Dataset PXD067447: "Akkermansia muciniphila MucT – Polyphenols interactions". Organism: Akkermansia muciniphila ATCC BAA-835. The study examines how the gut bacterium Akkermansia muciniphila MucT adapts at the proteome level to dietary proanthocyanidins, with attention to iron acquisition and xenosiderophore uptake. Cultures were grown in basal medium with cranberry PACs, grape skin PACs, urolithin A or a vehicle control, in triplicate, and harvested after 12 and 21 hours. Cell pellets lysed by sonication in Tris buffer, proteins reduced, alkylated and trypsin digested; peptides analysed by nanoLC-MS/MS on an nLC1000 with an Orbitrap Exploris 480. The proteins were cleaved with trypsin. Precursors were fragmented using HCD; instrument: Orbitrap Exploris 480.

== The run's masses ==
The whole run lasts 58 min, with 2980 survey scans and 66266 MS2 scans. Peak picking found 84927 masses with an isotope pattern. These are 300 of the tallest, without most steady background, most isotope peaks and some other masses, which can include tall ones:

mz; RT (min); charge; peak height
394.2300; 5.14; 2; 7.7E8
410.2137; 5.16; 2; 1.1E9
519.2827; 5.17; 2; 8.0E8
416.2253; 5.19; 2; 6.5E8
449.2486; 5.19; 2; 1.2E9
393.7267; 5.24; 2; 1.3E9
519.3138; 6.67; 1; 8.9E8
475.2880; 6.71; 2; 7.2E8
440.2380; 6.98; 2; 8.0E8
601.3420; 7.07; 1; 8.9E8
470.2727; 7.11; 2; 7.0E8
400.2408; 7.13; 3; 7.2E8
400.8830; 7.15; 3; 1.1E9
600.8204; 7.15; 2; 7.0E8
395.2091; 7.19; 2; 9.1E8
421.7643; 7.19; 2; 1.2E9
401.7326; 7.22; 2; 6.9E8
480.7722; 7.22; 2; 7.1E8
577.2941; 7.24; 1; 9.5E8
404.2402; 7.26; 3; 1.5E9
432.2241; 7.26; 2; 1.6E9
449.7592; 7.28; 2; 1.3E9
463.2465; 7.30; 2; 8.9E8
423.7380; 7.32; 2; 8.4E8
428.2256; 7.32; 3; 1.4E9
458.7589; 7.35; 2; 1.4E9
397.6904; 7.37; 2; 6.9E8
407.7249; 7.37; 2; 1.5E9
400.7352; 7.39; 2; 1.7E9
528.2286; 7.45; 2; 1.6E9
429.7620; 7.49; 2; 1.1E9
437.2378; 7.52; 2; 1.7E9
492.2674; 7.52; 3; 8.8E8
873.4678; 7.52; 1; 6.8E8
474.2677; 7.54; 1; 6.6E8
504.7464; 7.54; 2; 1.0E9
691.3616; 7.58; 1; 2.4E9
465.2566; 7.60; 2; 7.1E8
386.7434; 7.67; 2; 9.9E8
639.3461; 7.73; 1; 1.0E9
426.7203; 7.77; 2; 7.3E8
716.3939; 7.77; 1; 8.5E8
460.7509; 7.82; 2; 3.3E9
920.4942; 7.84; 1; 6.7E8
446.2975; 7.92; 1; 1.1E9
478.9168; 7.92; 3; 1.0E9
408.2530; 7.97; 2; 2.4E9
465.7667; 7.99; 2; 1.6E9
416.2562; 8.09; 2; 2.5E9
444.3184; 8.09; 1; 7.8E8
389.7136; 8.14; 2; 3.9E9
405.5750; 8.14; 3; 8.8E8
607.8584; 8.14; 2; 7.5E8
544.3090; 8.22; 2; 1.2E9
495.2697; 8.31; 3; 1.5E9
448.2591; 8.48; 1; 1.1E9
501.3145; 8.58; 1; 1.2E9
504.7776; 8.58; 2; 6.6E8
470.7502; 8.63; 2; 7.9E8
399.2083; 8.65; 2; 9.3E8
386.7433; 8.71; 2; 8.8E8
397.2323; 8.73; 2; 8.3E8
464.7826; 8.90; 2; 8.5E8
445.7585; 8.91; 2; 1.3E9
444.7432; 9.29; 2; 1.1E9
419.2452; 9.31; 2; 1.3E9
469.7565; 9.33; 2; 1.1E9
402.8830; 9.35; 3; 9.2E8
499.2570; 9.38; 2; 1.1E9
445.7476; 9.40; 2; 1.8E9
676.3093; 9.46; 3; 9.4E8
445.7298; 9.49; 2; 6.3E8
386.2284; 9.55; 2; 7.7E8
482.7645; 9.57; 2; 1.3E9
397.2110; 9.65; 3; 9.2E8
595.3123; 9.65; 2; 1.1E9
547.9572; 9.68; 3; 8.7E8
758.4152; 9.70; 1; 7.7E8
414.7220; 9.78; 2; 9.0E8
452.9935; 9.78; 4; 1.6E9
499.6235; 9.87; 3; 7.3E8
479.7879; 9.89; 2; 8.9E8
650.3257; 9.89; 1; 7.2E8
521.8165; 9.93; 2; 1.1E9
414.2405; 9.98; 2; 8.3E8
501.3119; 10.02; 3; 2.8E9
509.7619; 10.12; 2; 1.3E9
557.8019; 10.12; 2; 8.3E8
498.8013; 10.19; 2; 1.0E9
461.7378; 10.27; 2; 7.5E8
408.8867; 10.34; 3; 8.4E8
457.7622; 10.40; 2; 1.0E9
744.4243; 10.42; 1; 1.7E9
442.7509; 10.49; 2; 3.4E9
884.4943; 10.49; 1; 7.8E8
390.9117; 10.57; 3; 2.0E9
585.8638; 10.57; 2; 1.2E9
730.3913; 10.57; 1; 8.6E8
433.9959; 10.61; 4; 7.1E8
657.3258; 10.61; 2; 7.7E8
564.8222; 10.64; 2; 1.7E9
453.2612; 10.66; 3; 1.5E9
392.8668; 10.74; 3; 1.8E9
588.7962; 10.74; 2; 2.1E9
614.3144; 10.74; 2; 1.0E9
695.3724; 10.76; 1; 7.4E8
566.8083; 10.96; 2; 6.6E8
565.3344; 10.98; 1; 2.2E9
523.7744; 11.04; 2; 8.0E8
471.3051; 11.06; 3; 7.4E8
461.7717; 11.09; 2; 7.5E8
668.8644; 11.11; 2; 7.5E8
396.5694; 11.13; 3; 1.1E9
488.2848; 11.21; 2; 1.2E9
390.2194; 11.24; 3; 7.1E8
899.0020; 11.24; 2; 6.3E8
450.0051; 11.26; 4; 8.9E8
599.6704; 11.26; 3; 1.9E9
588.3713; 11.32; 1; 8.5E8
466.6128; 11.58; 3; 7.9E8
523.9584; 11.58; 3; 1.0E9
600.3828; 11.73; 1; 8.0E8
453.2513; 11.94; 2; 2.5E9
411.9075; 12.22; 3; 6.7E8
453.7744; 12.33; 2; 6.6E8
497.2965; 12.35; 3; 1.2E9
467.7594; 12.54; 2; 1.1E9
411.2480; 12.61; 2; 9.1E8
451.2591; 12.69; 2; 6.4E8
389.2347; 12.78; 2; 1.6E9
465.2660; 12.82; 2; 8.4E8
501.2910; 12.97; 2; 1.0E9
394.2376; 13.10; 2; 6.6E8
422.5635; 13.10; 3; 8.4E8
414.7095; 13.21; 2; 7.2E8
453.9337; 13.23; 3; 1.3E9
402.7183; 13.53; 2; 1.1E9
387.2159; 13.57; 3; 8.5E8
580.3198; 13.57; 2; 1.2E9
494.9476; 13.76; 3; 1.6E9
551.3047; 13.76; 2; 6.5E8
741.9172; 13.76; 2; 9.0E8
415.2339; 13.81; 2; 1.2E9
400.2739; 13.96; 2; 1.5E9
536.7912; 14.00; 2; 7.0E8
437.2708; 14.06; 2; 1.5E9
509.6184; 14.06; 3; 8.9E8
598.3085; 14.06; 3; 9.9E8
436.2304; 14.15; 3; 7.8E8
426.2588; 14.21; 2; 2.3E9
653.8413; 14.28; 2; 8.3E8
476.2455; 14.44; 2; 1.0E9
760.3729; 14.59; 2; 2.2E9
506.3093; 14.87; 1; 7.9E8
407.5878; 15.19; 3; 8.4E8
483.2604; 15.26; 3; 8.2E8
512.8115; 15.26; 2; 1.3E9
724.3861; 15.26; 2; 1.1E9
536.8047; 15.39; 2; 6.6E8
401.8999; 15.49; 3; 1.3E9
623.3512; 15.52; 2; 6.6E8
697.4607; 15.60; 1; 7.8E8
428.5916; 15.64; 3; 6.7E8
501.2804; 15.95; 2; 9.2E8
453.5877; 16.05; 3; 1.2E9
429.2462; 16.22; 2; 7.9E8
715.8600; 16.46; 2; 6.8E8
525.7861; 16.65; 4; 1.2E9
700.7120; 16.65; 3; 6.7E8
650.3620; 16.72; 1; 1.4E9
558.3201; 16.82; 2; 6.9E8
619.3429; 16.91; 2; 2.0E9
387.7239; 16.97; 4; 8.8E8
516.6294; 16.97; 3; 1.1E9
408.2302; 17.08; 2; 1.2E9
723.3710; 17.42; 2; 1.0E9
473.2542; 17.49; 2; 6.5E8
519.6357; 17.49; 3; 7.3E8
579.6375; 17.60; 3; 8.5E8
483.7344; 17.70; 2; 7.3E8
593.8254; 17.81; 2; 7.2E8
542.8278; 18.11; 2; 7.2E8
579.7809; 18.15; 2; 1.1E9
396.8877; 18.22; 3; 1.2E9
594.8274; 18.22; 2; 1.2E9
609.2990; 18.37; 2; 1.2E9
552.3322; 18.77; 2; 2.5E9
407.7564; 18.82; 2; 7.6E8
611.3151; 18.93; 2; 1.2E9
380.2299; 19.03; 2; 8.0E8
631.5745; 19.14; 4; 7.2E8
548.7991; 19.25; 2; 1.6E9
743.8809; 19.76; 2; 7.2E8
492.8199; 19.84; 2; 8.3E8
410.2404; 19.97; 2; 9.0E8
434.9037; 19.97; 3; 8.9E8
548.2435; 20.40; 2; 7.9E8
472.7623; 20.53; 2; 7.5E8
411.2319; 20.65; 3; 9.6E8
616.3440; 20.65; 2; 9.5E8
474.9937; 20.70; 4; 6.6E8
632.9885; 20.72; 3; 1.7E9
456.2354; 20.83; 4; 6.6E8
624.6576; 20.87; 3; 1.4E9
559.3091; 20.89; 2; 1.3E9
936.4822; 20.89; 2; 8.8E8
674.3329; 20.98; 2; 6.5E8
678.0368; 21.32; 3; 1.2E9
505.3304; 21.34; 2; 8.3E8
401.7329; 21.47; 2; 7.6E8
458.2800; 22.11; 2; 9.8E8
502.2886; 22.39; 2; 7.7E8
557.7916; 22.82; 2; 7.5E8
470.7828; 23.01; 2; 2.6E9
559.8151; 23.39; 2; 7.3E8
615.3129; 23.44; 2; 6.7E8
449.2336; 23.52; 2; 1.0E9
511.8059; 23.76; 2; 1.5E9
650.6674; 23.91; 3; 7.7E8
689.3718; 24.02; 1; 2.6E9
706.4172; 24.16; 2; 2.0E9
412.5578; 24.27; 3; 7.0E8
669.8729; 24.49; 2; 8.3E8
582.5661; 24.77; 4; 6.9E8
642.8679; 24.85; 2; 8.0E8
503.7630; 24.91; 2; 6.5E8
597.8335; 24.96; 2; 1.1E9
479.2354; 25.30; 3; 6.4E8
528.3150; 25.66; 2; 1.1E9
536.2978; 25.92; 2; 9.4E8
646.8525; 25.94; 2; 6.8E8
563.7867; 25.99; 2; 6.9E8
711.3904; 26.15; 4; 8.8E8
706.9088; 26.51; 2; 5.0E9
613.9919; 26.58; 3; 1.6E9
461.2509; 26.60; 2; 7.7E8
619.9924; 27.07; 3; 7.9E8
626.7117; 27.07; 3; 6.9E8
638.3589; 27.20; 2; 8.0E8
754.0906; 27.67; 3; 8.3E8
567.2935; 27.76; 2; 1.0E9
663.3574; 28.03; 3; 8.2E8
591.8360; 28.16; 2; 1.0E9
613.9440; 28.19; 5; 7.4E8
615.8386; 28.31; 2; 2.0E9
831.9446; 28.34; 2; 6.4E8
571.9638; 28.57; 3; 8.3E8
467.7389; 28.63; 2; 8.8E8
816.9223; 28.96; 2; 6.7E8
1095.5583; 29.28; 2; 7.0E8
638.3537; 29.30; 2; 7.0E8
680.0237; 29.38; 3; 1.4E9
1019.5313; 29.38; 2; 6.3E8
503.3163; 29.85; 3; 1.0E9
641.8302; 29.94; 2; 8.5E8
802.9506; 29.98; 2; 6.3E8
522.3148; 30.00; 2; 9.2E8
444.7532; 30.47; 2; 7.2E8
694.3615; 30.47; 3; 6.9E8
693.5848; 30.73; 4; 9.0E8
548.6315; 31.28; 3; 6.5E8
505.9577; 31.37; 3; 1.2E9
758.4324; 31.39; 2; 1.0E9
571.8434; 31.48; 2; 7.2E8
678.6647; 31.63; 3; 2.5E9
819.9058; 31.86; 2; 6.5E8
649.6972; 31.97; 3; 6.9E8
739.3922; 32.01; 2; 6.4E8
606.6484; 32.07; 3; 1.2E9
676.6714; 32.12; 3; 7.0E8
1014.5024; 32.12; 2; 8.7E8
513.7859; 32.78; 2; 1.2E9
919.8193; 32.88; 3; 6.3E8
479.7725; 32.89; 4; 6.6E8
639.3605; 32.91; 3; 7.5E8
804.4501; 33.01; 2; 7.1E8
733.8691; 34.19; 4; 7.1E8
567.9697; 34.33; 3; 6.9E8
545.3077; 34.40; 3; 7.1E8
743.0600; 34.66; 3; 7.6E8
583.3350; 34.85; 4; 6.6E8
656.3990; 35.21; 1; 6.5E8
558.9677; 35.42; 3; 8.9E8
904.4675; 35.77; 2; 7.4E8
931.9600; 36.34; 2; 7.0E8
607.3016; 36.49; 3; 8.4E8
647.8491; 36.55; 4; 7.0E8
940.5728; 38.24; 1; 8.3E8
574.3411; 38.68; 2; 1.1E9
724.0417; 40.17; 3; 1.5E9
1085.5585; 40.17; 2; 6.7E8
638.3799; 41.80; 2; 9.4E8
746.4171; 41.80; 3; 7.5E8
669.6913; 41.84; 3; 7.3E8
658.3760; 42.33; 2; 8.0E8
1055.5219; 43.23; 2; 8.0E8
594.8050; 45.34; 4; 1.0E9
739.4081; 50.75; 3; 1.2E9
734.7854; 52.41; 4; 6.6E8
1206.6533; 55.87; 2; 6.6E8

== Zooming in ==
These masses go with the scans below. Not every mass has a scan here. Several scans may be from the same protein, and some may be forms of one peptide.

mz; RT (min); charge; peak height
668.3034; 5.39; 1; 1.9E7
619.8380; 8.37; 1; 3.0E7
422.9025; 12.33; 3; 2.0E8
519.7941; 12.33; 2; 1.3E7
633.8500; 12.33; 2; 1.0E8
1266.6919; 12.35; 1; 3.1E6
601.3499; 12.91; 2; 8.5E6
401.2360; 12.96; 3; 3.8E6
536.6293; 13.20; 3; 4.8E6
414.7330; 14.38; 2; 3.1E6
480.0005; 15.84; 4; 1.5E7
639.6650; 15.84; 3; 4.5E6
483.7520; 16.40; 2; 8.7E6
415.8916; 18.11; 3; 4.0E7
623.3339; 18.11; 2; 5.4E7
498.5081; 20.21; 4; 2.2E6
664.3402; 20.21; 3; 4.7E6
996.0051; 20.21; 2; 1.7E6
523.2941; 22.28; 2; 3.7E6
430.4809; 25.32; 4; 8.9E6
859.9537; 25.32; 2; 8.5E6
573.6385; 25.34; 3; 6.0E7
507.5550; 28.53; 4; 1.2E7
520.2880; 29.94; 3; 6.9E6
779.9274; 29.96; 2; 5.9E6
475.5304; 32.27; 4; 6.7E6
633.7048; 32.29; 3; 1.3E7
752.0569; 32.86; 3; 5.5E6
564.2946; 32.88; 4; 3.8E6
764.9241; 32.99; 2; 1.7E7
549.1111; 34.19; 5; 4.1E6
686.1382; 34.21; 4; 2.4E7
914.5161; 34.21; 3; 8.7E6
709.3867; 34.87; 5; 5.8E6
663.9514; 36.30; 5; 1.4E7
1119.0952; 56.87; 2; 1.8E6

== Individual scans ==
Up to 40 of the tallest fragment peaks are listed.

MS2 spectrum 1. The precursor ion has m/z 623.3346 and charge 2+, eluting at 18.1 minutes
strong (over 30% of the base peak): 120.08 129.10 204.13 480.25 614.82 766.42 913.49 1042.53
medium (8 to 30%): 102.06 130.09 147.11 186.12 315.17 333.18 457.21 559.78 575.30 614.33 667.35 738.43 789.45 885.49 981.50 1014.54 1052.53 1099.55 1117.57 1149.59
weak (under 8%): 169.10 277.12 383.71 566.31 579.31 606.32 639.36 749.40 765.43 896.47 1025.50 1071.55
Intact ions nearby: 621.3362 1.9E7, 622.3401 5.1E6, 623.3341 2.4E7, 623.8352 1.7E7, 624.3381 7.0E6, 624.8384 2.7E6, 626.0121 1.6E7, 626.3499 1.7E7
Candidate: NGERPLVFEGK, 0.99
Protein: 2-alkenal reductase (Amuc_0669, B2UPX1)
Fragment assignments: 204.13 -> y2+, 1042.53 -> b9+, 766.42 -> b7+, 913.49 -> b8+, 614.82 -> parent-NH3++, 129.10 -> y1-H2O+, 480.25 -> y4+, 120.08 -> immonium F, 315.17 -> y3-H2O+, 147.11 -> y1+, 1099.55 -> b10+, 1014.54 -> a9+, 738.43 -> a7+, 333.18 -> y3+, 885.49 -> a8+, 186.12 -> y2-H2O+, 667.35 -> b6+, 457.21 -> b4+, 130.09 -> y1-NH3+, 614.33 -> parent-H2O++, 789.45 -> y7+, 102.06 -> immonium E, 749.40 -> b7-NH3+, 579.31 -> y5+, 277.12 -> internal FE, 383.71 -> b7++, 639.36 -> a6+, 1071.55 -> a10+, 896.47 -> b8-NH3+, 1025.50 -> b9-NH3+

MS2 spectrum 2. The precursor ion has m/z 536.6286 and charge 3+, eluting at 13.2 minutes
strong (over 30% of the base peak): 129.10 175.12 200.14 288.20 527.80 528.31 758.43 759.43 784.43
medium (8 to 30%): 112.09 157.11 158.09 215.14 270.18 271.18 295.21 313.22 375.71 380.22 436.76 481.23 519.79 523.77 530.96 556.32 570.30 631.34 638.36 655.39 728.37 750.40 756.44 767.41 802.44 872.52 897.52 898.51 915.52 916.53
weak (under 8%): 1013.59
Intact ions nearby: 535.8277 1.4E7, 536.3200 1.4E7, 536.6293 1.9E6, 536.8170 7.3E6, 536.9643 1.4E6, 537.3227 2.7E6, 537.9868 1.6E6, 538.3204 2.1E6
Candidate: NARLDSAIPGRQPGR, 0.60
Protein: 2-alkenal reductase (Amuc_0669, B2UPX1), if the peptide is right
Fragment assignments: 175.12 -> y1+, 519.79 -> y10++, 728.37 -> b7+, 530.96 -> parent-NH3+++, 750.40 -> y7-NH3+, 158.09 -> a2+, 570.30 -> b5+, 375.71 -> y7-NH3++, 631.34 -> b12-H2O++, 157.11 -> y1-H2O+, 112.09 -> immonium R-NH3

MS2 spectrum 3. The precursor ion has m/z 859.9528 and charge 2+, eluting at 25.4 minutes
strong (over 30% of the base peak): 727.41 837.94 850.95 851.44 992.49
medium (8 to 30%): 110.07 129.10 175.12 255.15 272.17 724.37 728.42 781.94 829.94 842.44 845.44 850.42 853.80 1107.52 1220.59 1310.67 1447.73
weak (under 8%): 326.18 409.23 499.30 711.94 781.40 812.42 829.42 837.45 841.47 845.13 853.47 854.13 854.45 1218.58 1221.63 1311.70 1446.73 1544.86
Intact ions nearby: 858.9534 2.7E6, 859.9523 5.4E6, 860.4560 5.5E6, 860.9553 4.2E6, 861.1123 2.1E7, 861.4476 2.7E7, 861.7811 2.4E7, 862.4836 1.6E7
Candidate: GVVSRIDFTTYAHPR, 0.90
Protein: 2-alkenal reductase (Amuc_0669, B2UPX1)
Fragment assignments: 851.44 -> parent-NH3++, 727.41 -> b7+, 850.95 -> parent-H2O++, 992.49 -> y8+, 129.10 -> a2+, 175.12 -> y1+, 110.07 -> immonium H, 1447.73 -> b13+, 272.17 -> y2+, 1220.59 -> y10+, 1107.52 -> y9+, 1310.67 -> b12+, 255.15 -> y2-NH3+, 724.37 -> b13++, 499.30 -> b5+, 1221.63 -> b11-H2O+, 1446.73 -> y12-NH3+, 409.23 -> y3+

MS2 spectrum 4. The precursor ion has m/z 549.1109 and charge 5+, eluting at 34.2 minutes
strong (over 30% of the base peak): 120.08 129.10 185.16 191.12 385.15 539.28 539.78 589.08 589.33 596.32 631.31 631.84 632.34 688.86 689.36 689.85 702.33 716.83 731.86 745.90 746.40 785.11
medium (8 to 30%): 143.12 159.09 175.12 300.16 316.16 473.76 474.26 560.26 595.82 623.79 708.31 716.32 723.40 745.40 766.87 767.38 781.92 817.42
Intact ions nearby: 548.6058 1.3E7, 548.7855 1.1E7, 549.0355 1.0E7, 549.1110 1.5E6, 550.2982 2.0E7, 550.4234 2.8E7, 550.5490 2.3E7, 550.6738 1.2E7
Candidate: AFGLPDDEKGVLIGKVLKGSSADGVLR, 0.60
Protein: 2-alkenal reductase (Amuc_0669, B2UPX1), if the peptide is right
Fragment assignments: 120.08 -> immonium F, 191.12 -> a2+, 785.11 -> y23+++, 175.12 -> y1+, 716.32 -> b7+

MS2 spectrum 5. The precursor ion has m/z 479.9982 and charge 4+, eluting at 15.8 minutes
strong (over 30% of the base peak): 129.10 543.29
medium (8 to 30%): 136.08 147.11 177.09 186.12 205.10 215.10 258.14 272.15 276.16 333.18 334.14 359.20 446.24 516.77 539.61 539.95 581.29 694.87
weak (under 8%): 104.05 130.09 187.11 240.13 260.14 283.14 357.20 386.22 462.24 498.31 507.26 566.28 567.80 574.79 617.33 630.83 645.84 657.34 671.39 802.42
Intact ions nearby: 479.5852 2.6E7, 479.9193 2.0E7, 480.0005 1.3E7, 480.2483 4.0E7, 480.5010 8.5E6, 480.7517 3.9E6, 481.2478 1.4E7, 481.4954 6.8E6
Candidate: DGKPMKVEMVMKPSPSR, 0.99
Protein: 2-alkenal reductase (Amuc_0669, B2UPX1)
Fragment assignments: 543.29 -> y5+, 539.95 -> y14+++ isotope, 359.20 -> y3+, 539.61 -> y14+++, 581.29 -> y10++, 446.24 -> y4+, 272.15 -> y5++, 516.77 -> y9++, 694.87 -> y12++, 630.83 -> y11++, 357.20 -> internal KPM, 104.05 -> immonium M, 802.42 -> y7+, 657.34 -> b6+, 283.14 -> b3-H2O+, 507.26 -> y13+++, 671.39 -> y6+

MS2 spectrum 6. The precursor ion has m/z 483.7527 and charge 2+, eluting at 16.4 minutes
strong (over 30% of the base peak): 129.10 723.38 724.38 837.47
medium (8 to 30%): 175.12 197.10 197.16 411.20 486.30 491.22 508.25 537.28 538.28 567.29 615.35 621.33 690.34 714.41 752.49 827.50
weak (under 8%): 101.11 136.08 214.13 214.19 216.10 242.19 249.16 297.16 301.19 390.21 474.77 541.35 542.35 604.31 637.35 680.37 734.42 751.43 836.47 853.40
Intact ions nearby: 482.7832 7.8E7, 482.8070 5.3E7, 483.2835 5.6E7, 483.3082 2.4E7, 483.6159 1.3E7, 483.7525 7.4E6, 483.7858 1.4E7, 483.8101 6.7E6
Candidate: TNALSYAAR, 0.80
Protein: Lipopolysaccharide-assembly (Amuc_0609, B2UPG9), if the peptide is right
Fragment assignments: 175.12 -> y1+, 567.29 -> y5+, 136.08 -> immonium Y, 680.37 -> y6+, 216.10 -> b2+

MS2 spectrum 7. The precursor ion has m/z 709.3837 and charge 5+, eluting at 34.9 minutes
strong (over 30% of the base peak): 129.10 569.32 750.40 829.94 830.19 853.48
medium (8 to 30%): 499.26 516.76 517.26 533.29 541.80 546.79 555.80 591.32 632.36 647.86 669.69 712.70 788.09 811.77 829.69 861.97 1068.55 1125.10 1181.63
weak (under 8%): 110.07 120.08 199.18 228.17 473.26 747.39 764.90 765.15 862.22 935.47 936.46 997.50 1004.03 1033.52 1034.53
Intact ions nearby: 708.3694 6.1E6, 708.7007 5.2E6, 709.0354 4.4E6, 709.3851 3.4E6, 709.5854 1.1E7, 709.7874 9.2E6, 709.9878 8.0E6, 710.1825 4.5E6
Candidate: VKFIAHDADLALLEADDPRPFKGIRPFEFSK, 0.90
Protein: 2-alkenal reductase (Amuc_0669, B2UPX1)
Fragment assignments: 569.32 -> y14+++, 129.10 -> y1-H2O+, 853.48 -> y14++, 750.40 -> y19+++, 712.70 -> y18+++, 591.32 -> b11++, 788.09 -> y20+++, 499.26 -> b9++, 1068.55 -> y18++, 647.86 -> b12++, 1181.63 -> b11+, 811.77 -> y21+++, 555.80 -> b10++, 1125.10 -> y19++, 669.69 -> y17+++, 546.79 -> b10-H2O++, 120.08 -> immonium F, 228.17 -> b2+, 1004.03 -> y17++, 110.07 -> immonium H, 997.50 -> b9+

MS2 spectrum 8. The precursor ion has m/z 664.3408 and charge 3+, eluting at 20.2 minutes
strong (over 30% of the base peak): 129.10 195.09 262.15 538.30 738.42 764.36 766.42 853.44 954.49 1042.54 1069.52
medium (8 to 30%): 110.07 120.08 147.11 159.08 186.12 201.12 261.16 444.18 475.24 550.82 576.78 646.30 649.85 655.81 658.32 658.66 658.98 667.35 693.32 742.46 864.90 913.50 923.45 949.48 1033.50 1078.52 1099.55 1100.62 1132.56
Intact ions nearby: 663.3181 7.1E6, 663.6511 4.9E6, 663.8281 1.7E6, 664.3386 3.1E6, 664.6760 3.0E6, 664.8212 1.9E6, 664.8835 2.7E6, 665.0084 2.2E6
Compared with scan 1, this peptide measures about 745.35 Da heavier. Recurring here: scan 1's b6+, b7+, b9+, b10+ and y1+. Moved by the same mass: scan 1's y2+ to 949.48 (y9+ here), y3+ to 1078.52 (y10+ here).
Candidate: NGERPLVFEGKAMETANK, 0.99
Protein: 2-alkenal reductase (Amuc_0669, B2UPX1)
Fragment assignments: 129.10 -> y1-H2O+, 766.42 -> b7+, 764.36 -> y7+, 1042.54 -> b9+, 658.66 -> parent-NH3+++, 120.08 -> immonium F, 147.11 -> y1+, 693.32 -> y6+, 1099.55 -> b10+, 949.48 -> y9+, 475.24 -> y9++, 649.85 -> b12++, 667.35 -> b6+, 261.16 -> y2+, 1078.52 -> y10+
Further peaks fit a co-eluting peptide: TGTDTDSIYISR, charge 2, m/z 664.82; its peaks: 159.08 -> b2+, 262.15 -> y2+, 538.30 -> y4+, 738.42 -> y6+, 853.44 -> y7+, 954.49 -> y8+, 1069.52 -> y9+

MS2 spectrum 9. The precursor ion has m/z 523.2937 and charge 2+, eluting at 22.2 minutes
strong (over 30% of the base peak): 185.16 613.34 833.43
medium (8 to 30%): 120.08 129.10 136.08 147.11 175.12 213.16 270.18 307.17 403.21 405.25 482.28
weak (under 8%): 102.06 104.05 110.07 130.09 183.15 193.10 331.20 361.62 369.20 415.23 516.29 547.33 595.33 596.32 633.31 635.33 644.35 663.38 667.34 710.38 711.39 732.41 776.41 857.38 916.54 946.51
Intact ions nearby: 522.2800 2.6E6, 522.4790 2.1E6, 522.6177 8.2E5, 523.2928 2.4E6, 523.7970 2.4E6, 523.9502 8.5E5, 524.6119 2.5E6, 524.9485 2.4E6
Candidate: VIGYPIGGNR, 0.99
Protein: 2-alkenal reductase (Amuc_0669, B2UPX1)
Fragment assignments: 613.34 -> y6+, 833.43 -> y8+, 185.16 -> a2+, 270.18 -> b3+, 213.16 -> b2+, 136.08 -> immonium Y, 307.17 -> y6++, 175.12 -> y1+, 403.21 -> y4+, 596.32 -> y6-NH3+, 516.29 -> y5+, 776.41 -> y7+, 946.51 -> y9+, 415.23 -> b4-H2O+

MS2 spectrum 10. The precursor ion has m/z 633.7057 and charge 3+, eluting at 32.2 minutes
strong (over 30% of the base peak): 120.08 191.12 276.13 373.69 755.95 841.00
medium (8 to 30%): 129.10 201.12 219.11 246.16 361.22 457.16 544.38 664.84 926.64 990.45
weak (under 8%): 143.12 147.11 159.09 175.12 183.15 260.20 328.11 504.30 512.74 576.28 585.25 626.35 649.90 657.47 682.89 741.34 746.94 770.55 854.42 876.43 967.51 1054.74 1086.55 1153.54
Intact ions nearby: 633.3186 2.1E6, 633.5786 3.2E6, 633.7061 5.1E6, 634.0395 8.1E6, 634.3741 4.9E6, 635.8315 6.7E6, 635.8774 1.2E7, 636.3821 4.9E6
Candidate: AFGLPDDEKGVLIGKVLK, 0.99
Protein: 2-alkenal reductase (Amuc_0669, B2UPX1)
Fragment assignments: 755.95 -> y14++, 276.13 -> b3+, 191.12 -> a2+, 120.08 -> immonium F, 841.00 -> y16++, 129.10 -> y1-H2O+, 219.11 -> b2+, 926.64 -> y9+, 544.38 -> y5+, 457.16 -> internal PDDE, 770.55 -> y7+, 585.25 -> internal PDDEK, 746.94 -> y14-H2O++, 260.20 -> y2+, 328.11 -> internal PDD, 657.47 -> y6+, 649.90 -> y12++, 147.11 -> y1+, 1054.74 -> y10+

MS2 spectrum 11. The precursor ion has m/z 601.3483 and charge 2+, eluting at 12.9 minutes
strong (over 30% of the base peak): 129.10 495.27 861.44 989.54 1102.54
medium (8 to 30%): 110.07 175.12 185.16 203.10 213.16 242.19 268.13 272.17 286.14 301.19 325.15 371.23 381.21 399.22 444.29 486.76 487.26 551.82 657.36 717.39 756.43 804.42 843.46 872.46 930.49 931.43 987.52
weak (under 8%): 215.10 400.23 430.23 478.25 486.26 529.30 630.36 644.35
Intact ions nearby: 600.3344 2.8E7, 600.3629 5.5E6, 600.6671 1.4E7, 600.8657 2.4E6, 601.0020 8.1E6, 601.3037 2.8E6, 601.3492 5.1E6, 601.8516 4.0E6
Candidate: VLKGSSADGVLR, 0.99
Protein: 2-alkenal reductase (Amuc_0669, B2UPX1)
Fragment assignments: 861.44 -> y9+, 495.27 -> y10++, 989.54 -> y10+, 185.16 -> a2+, 444.29 -> y4+, 804.42 -> y8+, 551.82 -> y11++, 175.12 -> y1+, 717.39 -> y7+, 487.26 -> y10-NH3++ isotope, 486.76 -> y10-NH3++, 242.19 -> internal LK, 213.16 -> b2+, 630.36 -> y6+, 486.26 -> y10-H2O++

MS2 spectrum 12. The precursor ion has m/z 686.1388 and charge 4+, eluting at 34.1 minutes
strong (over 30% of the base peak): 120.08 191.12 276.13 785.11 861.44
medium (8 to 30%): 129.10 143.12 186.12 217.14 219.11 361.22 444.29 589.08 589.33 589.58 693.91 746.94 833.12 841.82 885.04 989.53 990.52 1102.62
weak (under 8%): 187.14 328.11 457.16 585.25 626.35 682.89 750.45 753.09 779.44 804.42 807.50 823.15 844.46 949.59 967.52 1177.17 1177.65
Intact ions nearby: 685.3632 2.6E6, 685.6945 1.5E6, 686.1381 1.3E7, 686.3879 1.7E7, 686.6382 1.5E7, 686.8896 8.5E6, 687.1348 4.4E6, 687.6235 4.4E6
Against scan 10, the neutral mass is about 842.43 Da heavier. The peaks in common include that scan's b2+ and b3+. Moved by the same mass, divided by the ion's charge: scan 10's y1+ to 989.53 (y10+ here), y2+ to 1102.62 (y11+ here), y14++ to 1177.17 (y23++ here).
Candidate: AFGLPDDEKGVLIGKVLKGSSADGVLR, 0.90
Protein: 2-alkenal reductase (Amuc_0669, B2UPX1)
Fragment assignments: 785.11 -> y23+++, 276.13 -> b3+, 191.12 -> a2+, 861.44 -> y9+, 120.08 -> immonium F, 841.82 -> y25+++, 219.11 -> b2+, 885.04 -> y18++, 989.53 -> y10+, 444.29 -> y4+, 186.12 -> internal KG, 693.91 -> y14++, 1102.62 -> y11+, 804.42 -> y8+, 457.16 -> internal PDDE, 328.11 -> internal PDD, 750.45 -> y15++, 585.25 -> internal PDDEK, 1177.17 -> y23++

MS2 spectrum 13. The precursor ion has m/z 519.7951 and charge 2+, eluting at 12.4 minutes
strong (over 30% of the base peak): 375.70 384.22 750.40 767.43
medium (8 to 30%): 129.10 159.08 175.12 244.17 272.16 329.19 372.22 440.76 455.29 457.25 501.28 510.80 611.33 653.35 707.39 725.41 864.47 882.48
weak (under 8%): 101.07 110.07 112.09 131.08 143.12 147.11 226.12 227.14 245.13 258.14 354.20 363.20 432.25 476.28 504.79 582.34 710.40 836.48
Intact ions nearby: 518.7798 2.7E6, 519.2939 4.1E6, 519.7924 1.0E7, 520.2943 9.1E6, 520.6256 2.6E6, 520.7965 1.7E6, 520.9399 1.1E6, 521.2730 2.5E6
Candidate: SAIPGRQPGR, 0.99
Protein: 2-alkenal reductase (Amuc_0669, B2UPX1)
Fragment assignments: 750.40 -> y7-NH3+, 375.70 -> y7-NH3++, 384.22 -> y7++, 767.43 -> y7+, 175.12 -> y1+, 510.80 -> parent-H2O++, 864.47 -> b9+, 159.08 -> b2+, 244.17 -> a3+, 440.76 -> y8++, 329.19 -> y3+, 653.35 -> y6-NH3+, 272.16 -> b3+, 457.25 -> y4+, 131.08 -> a2+, 710.40 -> b7+, 432.25 -> y8-NH3++, 582.34 -> b6+, 101.07 -> immonium Q, 112.09 -> immonium R-NH3, 226.12 -> internal QP, 836.48 -> a9+, 476.28 -> y9++

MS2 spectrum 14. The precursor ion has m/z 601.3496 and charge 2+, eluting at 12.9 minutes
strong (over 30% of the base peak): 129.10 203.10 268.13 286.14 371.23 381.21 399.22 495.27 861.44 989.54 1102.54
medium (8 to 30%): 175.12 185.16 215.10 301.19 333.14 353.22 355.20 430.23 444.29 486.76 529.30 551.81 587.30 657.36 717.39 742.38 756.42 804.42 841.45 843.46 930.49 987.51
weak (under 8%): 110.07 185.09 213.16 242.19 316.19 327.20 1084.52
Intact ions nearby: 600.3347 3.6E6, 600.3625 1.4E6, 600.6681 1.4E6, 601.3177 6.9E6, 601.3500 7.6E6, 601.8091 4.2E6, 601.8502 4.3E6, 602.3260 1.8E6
The same precursor as scan 11 and at about the same time. The peaks in common include that scan's y1+, y4+, y7+, y8+, y9+, y10+, y10++ and y11++.
Candidate: VLKGSSADGVLR, 0.99
Protein: 2-alkenal reductase (Amuc_0669, B2UPX1)
Fragment assignments: 861.44 -> y9+, 495.27 -> y10++, 989.54 -> y10+, 185.16 -> a2+, 804.42 -> y8+, 444.29 -> y4+, 551.81 -> y11++, 717.39 -> y7+, 486.76 -> y10-NH3++, 175.12 -> y1+, 213.16 -> b2+

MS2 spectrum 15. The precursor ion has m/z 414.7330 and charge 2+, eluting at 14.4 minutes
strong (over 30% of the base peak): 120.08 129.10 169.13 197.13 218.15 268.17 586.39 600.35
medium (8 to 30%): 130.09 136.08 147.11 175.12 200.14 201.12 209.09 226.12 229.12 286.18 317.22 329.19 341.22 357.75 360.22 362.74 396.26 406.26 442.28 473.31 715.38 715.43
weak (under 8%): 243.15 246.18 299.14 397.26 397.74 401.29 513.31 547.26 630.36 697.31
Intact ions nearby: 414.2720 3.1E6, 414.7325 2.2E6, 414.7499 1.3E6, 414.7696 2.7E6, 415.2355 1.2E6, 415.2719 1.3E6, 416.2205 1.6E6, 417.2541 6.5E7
Candidate: LDSAIPGR, 0.99
Protein: 2-alkenal reductase (Amuc_0669, B2UPX1)
Fragment assignments: 600.35 -> y6+, 329.19 -> y3+, 175.12 -> y1+, 442.28 -> y4+, 229.12 -> b2+, 201.12 -> a2+, 513.31 -> y5+

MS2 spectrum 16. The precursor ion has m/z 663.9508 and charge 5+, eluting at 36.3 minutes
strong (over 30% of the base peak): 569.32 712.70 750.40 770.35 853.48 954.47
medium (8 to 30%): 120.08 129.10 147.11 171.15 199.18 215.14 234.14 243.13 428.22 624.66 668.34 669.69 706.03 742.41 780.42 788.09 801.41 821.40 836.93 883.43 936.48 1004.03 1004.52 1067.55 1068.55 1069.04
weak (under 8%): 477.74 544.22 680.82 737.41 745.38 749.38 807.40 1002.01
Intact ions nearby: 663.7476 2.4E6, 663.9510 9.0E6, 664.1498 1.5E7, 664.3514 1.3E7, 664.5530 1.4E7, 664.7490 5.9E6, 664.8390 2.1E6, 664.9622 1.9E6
Against scan 7, this peptide measures about 227.16 Da lighter. The peaks in common include that scan's y14++, y14+++, y17++, y17+++, y18++, y18+++, y19+++ and y20+++. Shifted by that mass, divided by the ion's charge: that scan's b9+ to 770.35 (b7+ here), b11+ to 954.47 (b9+ here), b11++ to 477.74 (b9++ here).
Candidate: FIAHDADLALLEADDPRPFKGIRPFEFSK, 0.90
Protein: 2-alkenal reductase (Amuc_0669, B2UPX1)
Fragment assignments: 569.32 -> y14+++, 750.40 -> y19+++, 712.70 -> y18+++, 853.48 -> y14++, 954.47 -> b9+, 770.35 -> b7+, 883.43 -> b8+, 1068.55 -> y18++, 669.69 -> y17+++, 1067.55 -> b10+, 788.09 -> y20+++, 129.10 -> y1-H2O+, 120.08 -> immonium F, 1004.52 -> y17++ isotope, 243.13 -> internal LE, 215.14 -> internal LE-CO, 1004.03 -> y17++, 234.14 -> y2+, 147.11 -> y1+, 477.74 -> b9++

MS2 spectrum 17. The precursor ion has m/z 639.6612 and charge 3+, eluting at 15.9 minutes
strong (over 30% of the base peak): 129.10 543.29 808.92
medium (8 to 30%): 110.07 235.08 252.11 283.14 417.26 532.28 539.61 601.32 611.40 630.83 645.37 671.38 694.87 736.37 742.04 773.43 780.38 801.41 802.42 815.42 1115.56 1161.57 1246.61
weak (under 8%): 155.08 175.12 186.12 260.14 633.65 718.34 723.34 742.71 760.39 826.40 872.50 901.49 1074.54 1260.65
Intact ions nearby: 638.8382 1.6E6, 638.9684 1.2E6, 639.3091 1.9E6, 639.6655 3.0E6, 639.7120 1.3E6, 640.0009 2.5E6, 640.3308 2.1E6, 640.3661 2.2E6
Same neutral mass as scan 5, in a different charge state and at about the same time. The peaks in common include scan 5's y5+, y6+, y7+, y11++, y12++ and y14+++.
Candidate: DGKPMKVEMVMKPSPSR, 0.90
Protein: 2-alkenal reductase (Amuc_0669, B2UPX1)
Fragment assignments: 543.29 -> y5+, 808.92 -> y14++, 802.42 -> y7+, 283.14 -> b3-H2O+, 671.38 -> y6+, 736.37 -> b13++, 539.61 -> y14+++, 1115.56 -> b10+, 601.32 -> y16+++, 630.83 -> y11++, 694.87 -> y12++, 1246.61 -> b11+, 1161.57 -> y10+, 260.14 -> internal MK, 186.12 -> internal GK, 901.49 -> y8+, 175.12 -> y1+, 760.39 -> y13++, 633.65 -> parent-H2O+++, 1260.65 -> y11+

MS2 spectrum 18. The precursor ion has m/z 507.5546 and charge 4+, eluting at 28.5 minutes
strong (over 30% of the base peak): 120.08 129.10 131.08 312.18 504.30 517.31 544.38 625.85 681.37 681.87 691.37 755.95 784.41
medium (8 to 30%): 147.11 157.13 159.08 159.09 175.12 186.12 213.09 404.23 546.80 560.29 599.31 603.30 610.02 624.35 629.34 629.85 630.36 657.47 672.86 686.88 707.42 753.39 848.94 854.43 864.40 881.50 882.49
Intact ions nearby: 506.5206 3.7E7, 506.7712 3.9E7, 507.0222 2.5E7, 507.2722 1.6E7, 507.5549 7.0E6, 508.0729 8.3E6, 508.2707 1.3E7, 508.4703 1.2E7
Relative to scan 10, the neutral mass is about 128.09 Da heavier. Shared peaks include scan 10's y1+, y5+, y6+ and y14++. Shifted by that mass: that scan's b3+ to 404.23 (b4+ here).
Candidate: KAFGLPDDEKGVLIGKVLK, 0.90
Protein: 2-alkenal reductase (Amuc_0669, B2UPX1)
Fragment assignments: 129.10 -> y1-H2O+, 755.95 -> y14++, 544.38 -> y5+, 120.08 -> immonium F, 517.31 -> b5+, 504.30 -> y14+++, 404.23 -> b4+, 657.47 -> y6+, 629.34 -> b12++, 707.42 -> y13++, 147.11 -> y1+

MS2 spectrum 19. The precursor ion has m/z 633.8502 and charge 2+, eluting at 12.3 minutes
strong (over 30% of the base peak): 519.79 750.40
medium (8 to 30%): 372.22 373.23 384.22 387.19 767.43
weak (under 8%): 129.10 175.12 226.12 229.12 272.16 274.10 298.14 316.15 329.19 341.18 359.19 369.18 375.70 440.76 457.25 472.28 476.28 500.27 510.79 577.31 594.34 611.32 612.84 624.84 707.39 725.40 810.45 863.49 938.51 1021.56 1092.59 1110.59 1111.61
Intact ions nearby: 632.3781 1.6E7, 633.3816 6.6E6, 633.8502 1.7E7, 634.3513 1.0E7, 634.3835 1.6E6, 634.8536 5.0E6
Against scan 13, the neutral mass is about 228.11 Da heavier. The two peak together, so the shorter may have broken off the longer in the ion source. The peaks in common include that scan's y1+, y3+, y4+, y7+, y7++, y8++ and y9++. Shifted by that mass: scan 13's b2+ to 387.19 (b4+ here), b3+ to 500.27 (b5+ here), b6+ to 810.45 (b8+ here), b7+ to 938.51 (b9+ here), b9+ to 1092.59 (b11+ here).
Candidate: LDSAIPGRQPGR, 0.99
Protein: 2-alkenal reductase (Amuc_0669, B2UPX1)
Fragment assignments: 519.79 -> y10++, 750.40 -> y7-NH3+, 387.19 -> b4+, 767.43 -> y7+, 384.22 -> y7++, 369.18 -> b4-H2O+, 624.84 -> parent-H2O++, 175.12 -> y1+, 226.12 -> internal QP, 316.15 -> b3+, 329.19 -> y3+, 375.70 -> y7-NH3++, 1092.59 -> b11+, 472.28 -> a5+, 359.19 -> a4+, 229.12 -> b2+, 577.31 -> y11++, 938.51 -> b9+, 500.27 -> b5+, 440.76 -> y8++, 810.45 -> b8+, 863.49 -> y8-NH3+, 457.25 -> y4+, 274.10 -> internal DSA, 298.14 -> b3-H2O+, 476.28 -> y9++, 510.79 -> y10-H2O++, 1021.56 -> y10-NH3+, 272.16 -> internal SAI

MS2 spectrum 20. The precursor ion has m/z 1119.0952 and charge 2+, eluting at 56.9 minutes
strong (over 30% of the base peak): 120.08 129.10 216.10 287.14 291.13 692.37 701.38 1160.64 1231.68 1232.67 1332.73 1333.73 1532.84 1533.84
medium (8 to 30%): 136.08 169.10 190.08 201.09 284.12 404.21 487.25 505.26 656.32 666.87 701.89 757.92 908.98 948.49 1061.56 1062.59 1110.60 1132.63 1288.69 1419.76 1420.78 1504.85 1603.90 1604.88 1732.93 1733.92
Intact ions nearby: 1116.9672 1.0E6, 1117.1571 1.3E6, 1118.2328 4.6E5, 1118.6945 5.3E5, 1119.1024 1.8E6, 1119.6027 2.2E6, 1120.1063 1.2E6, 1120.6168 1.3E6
Candidate: TNALSYAARLVATSIAETLTNG, 0.99
Protein: Lipopolysaccharide-assembly (Amuc_0609, B2UPG9)
Fragment assignments: 1160.64 -> b11+, 1231.68 -> b12+, 1333.73 -> b13+ isotope, 1332.73 -> b13+, 287.14 -> b3+, 1533.84 -> b15+ isotope, 216.10 -> b2+, 701.38 -> b14-H2O++, 291.13 -> y3+, 1532.84 -> b15+, 1061.56 -> b10+, 1733.92 -> y17-NH3+, 136.08 -> immonium Y, 1419.76 -> b14+, 1732.93 -> b17+, 1603.90 -> b16+, 948.49 -> b9+, 757.92 -> b15-H2O++, 1504.85 -> a15+, 404.21 -> y4+, 190.08 -> y2+, 487.25 -> b5+, 505.26 -> y5+, 201.09 -> internal AE, 666.87 -> b13++, 1110.60 -> parent-NH3++, 908.98 -> b18-NH3++

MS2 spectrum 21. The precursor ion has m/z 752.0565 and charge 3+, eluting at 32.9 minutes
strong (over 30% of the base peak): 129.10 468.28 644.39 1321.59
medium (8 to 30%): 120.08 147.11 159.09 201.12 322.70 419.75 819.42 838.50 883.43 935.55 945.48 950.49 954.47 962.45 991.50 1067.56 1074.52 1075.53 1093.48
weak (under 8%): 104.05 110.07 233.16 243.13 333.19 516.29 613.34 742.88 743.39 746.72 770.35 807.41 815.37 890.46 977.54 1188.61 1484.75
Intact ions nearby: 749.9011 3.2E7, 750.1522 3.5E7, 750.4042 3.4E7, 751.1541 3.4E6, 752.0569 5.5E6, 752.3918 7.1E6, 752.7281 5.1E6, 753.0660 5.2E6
Relative to scan 16, the neutral mass is about 1061.57 Da lighter. The peaks in common include that scan's b7+, b8+, b9+, b10+ and y1+. Moved by the same mass, divided by the ion's charge: scan 16's y14++ to 322.70 (y5++ here).
Candidate: FIAHDADLALLEADDPRPFK, 0.90
Protein: 2-alkenal reductase (Amuc_0669, B2UPX1)
Fragment assignments: 644.39 -> y5+, 129.10 -> y1-H2O+, 954.47 -> b9+, 322.70 -> y5++, 1067.56 -> b10+, 120.08 -> immonium F, 1075.53 -> y9+ isotope, 1074.52 -> y9+, 945.48 -> y8+, 883.43 -> b8+, 147.11 -> y1+, 110.07 -> immonium H, 770.35 -> b7+, 233.16 -> a2+

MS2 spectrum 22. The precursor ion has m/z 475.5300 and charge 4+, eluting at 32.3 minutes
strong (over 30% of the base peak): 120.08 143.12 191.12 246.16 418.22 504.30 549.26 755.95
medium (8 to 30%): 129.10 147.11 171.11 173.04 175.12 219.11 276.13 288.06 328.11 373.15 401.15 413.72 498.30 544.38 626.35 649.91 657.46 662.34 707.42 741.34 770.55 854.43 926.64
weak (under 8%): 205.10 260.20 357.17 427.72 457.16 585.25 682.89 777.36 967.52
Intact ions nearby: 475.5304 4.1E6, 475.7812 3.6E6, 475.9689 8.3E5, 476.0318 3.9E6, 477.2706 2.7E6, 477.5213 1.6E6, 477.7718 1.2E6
Same neutral mass as scan 10, at another charge and at about the same time. Shared peaks include that scan's y1+, y2+, y5+, y6+, y7+, y9+, y12++ and y14++.
Candidate: AFGLPDDEKGVLIGKVLK, 0.99
Protein: 2-alkenal reductase (Amuc_0669, B2UPX1)
Fragment assignments: 120.08 -> immonium F, 504.30 -> y14+++, 755.95 -> y14++, 191.12 -> a2+, 143.12 -> internal GL-CO, 544.38 -> y5+, 707.42 -> y13++, 129.10 -> y1-H2O+, 219.11 -> b2+, 657.46 -> y6+, 770.55 -> y7+, 926.64 -> y9+, 276.13 -> b3+, 649.91 -> y12++, 328.11 -> internal PDD, 171.11 -> internal GL, 147.11 -> y1+, 457.16 -> internal PDDE, 585.25 -> internal PDDEK, 260.20 -> y2+, 205.10 -> internal FG

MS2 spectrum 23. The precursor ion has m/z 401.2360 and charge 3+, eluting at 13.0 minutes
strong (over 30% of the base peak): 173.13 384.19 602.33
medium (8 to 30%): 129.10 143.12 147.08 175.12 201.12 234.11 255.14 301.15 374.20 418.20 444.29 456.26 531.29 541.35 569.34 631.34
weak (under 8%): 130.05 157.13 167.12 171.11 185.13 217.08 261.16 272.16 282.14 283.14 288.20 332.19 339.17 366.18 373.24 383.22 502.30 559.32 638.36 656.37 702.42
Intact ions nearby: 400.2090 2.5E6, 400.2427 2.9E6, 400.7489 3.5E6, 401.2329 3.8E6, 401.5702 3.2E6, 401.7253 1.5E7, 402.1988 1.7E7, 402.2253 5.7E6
Candidate: VLKGSSADGVLR, 0.90
Protein: 2-alkenal reductase (Amuc_0669, B2UPX1)
Fragment assignments: 444.29 -> y4+, 175.12 -> y1+, 559.32 -> y5+, 288.20 -> y2+

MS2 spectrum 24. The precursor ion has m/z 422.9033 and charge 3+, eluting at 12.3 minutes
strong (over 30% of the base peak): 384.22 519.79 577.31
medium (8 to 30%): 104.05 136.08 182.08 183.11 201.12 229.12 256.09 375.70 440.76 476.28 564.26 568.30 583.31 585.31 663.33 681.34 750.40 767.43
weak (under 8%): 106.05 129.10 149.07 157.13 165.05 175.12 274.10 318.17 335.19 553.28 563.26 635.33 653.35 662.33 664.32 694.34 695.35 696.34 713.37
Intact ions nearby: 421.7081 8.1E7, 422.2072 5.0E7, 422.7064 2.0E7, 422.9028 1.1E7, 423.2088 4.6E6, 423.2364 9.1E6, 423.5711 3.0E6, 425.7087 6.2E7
Same neutral mass as scan 19, in a different charge state and at about the same time. Recurring here: that scan's b2+, y1+, y7+, y7++, y8++, y9++, y10++ and y11++.
Candidate: LDSAIPGRQPGR, 0.99
Protein: 2-alkenal reductase (Amuc_0669, B2UPX1)
Fragment assignments: 519.79 -> y10++, 577.31 -> y11++, 384.22 -> y7++, 750.40 -> y7-NH3+, 568.30 -> y11-H2O++, 375.70 -> y7-NH3++, 476.28 -> y9++, 201.12 -> a2+, 229.12 -> b2+, 440.76 -> y8++, 256.09 -> internal DSA-H2O, 767.43 -> y7+, 175.12 -> y1+, 274.10 -> internal DSA, 653.35 -> y6-NH3+

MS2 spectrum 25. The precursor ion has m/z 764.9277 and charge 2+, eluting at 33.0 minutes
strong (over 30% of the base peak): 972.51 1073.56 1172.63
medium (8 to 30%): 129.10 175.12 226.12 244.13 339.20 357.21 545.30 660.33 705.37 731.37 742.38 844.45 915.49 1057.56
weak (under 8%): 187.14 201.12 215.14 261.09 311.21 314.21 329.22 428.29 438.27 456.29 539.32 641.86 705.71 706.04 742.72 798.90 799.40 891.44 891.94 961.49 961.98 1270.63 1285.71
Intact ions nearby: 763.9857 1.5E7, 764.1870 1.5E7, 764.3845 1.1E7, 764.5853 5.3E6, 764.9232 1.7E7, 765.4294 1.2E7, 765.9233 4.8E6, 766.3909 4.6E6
Candidate: AATLVTGALADELQR, 0.90
Protein: Lipopolysaccharide-assembly (Amuc_0609, B2UPG9)
Fragment assignments: 1073.56 -> y10+, 972.51 -> y9+, 1172.63 -> y11+, 731.37 -> y6+, 244.13 -> b3+, 844.45 -> y7+, 339.20 -> b4-H2O+, 357.21 -> b4+, 226.12 -> b3-H2O+, 915.49 -> y8+, 545.30 -> y4+, 660.33 -> y5+, 175.12 -> y1+, 329.22 -> a4+, 215.14 -> internal TL, 456.29 -> b5+, 438.27 -> b5-H2O+, 201.12 -> internal VT, 187.14 -> internal TL-CO, 428.29 -> a5+, 1285.71 -> y12+, 314.21 -> internal TLV, 539.32 -> b6-H2O+

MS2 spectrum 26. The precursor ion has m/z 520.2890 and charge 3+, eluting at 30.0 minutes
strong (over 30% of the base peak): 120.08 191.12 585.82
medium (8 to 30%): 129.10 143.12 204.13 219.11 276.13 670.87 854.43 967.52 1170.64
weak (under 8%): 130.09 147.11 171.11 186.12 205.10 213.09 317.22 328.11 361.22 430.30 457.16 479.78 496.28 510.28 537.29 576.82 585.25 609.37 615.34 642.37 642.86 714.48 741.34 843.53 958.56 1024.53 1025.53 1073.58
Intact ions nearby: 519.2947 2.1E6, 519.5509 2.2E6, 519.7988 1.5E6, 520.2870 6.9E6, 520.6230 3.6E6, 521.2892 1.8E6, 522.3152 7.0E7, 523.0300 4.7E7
Compared with scan 22, the neutral mass is about 340.25 Da lighter. Shared peaks include scan 22's b2+, b3+ and y1+. Moved by the same mass, divided by the ion's charge: scan 22's y5+ to 204.13 (y2+ here), y6+ to 317.22 (y3+ here), y7+ to 430.30 (y4+ here), y12++ to 479.78 (y9++ here), y13++ to 537.29 (y10++ here).
Candidate: AFGLPDDEKGVLIGK, 0.99
Protein: 2-alkenal reductase (Amuc_0669, B2UPX1)
Fragment assignments: 585.82 -> y11++, 120.08 -> immonium F, 191.12 -> a2+, 129.10 -> y1-H2O+, 204.13 -> y2+, 143.12 -> internal GL-CO, 219.11 -> b2+, 276.13 -> b3+, 670.87 -> y13++, 1170.64 -> y11+, 317.22 -> y3+, 1073.58 -> y10+, 328.11 -> internal PDD, 147.11 -> y1+, 457.16 -> internal PDDE, 576.82 -> y11-H2O++, 958.56 -> y9+, 537.29 -> y10++, 430.30 -> y4+, 213.09 -> internal PD, 479.78 -> y9++, 843.53 -> y8+, 171.11 -> internal GL, 585.25 -> internal PDDEK, 186.12 -> y2-H2O+, 714.48 -> y7+, 205.10 -> internal FG, 130.09 -> y1-NH3+

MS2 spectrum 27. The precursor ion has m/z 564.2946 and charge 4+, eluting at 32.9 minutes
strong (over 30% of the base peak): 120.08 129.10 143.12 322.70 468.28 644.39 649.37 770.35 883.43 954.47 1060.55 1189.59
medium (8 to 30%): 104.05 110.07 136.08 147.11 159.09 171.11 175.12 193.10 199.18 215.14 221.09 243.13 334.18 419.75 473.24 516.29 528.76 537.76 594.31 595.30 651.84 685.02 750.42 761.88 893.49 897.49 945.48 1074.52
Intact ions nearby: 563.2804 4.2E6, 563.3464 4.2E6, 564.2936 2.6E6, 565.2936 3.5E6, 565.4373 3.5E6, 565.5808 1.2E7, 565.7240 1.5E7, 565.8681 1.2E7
Same neutral mass as scan 21, at another charge and at about the same time. The peaks in common include scan 21's b7+, b8+, b9+, y1+, y5+, y5++, y8+ and y9+.
Candidate: FIAHDADLALLEADDPRPFK, 0.90
Protein: 2-alkenal reductase (Amuc_0669, B2UPX1)
Fragment assignments: 644.39 -> y5+, 322.70 -> y5++, 120.08 -> immonium F, 770.35 -> b7+, 129.10 -> y1-H2O+, 954.47 -> b9+, 883.43 -> b8+, 243.13 -> internal LE, 594.31 -> y10++, 537.76 -> y9++, 215.14 -> internal LE-CO, 945.48 -> y8+, 473.24 -> y8++, 110.07 -> immonium H, 147.11 -> y1+, 528.76 -> y9-H2O++, 1074.52 -> y9+

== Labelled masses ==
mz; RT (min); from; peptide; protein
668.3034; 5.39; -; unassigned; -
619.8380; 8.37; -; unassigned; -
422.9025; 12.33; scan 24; LDSAIPGRQPGR; 2-alkenal reductase (B2UPX1)
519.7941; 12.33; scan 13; SAIPGRQPGR; 2-alkenal reductase (B2UPX1)
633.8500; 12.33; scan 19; LDSAIPGRQPGR; 2-alkenal reductase (B2UPX1)
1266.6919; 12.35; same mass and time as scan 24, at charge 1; LDSAIPGRQPGR; 2-alkenal reductase (B2UPX1)
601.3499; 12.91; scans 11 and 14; VLKGSSADGVLR; 2-alkenal reductase (B2UPX1)
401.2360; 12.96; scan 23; VLKGSSADGVLR; 2-alkenal reductase (B2UPX1)
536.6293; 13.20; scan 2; NARLDSAIPGRQPGR (uncertain); 2-alkenal reductase (B2UPX1), if the peptide is right
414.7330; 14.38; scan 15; LDSAIPGR; 2-alkenal reductase (B2UPX1)
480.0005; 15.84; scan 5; DGKPMKVEMVMKPSPSR; 2-alkenal reductase (B2UPX1)
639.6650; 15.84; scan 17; DGKPMKVEMVMKPSPSR; 2-alkenal reductase (B2UPX1)
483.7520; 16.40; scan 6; TNALSYAAR (uncertain); Lipopolysaccharide-assembly (B2UPG9), if the peptide is right
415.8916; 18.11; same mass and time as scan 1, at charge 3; NGERPLVFEGK; 2-alkenal reductase (B2UPX1)
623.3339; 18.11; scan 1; NGERPLVFEGK; 2-alkenal reductase (B2UPX1)
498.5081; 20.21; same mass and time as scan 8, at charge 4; NGERPLVFEGKAMETANK; 2-alkenal reductase (B2UPX1)
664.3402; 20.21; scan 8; NGERPLVFEGKAMETANK; 2-alkenal reductase (B2UPX1)
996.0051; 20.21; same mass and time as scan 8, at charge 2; NGERPLVFEGKAMETANK; 2-alkenal reductase (B2UPX1)
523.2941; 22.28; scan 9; VIGYPIGGNR; 2-alkenal reductase (B2UPX1)
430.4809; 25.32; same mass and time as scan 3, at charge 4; GVVSRIDFTTYAHPR; 2-alkenal reductase (B2UPX1)
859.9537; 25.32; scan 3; GVVSRIDFTTYAHPR; 2-alkenal reductase (B2UPX1)
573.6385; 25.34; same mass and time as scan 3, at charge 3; GVVSRIDFTTYAHPR; 2-alkenal reductase (B2UPX1)
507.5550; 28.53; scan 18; KAFGLPDDEKGVLIGKVLK; 2-alkenal reductase (B2UPX1)
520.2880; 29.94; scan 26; AFGLPDDEKGVLIGK; 2-alkenal reductase (B2UPX1)
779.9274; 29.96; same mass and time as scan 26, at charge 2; AFGLPDDEKGVLIGK; 2-alkenal reductase (B2UPX1)
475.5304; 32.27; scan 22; AFGLPDDEKGVLIGKVLK; 2-alkenal reductase (B2UPX1)
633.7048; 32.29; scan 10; AFGLPDDEKGVLIGKVLK; 2-alkenal reductase (B2UPX1)
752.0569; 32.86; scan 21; FIAHDADLALLEADDPRPFK; 2-alkenal reductase (B2UPX1)
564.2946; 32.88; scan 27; FIAHDADLALLEADDPRPFK; 2-alkenal reductase (B2UPX1)
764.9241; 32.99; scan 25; AATLVTGALADELQR; Lipopolysaccharide-assembly (B2UPG9)
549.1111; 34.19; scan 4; AFGLPDDEKGVLIGKVLKGSSADGVLR (uncertain); 2-alkenal reductase (B2UPX1), if the peptide is right
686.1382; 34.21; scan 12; AFGLPDDEKGVLIGKVLKGSSADGVLR; 2-alkenal reductase (B2UPX1)
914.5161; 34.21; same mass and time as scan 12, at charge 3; AFGLPDDEKGVLIGKVLKGSSADGVLR; 2-alkenal reductase (B2UPX1)
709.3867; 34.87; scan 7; VKFIAHDADLALLEADDPRPFKGIRPFEFSK; 2-alkenal reductase (B2UPX1)
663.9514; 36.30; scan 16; FIAHDADLALLEADDPRPFKGIRPFEFSK; 2-alkenal reductase (B2UPX1)
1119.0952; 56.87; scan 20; TNALSYAARLVATSIAETLTNG; Lipopolysaccharide-assembly (B2UPG9)

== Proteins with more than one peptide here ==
- Scans 1, 3, 5, 7, 8, 9, 10, 11, 12, 13, 14, 15, 16, 17, 18, 19, 21, 22, 23, 24, 26 and 27: 16 peptides of 2-alkenal reductase (Amuc_0669, B2UPX1). These scans cover residues 117-147, 158-167, 173-187, 270-297, 345-361, 476-493 and 507-518 of its 524 residues. Scans 2 and 4 may belong here too.
- Scans 20 and 25: 2 peptides of Lipopolysaccharide-assembly (Amuc_0609, B2UPG9). These scans cover residues 54-68 and 150-171 of its 171 residues. Scan 6 may belong here too.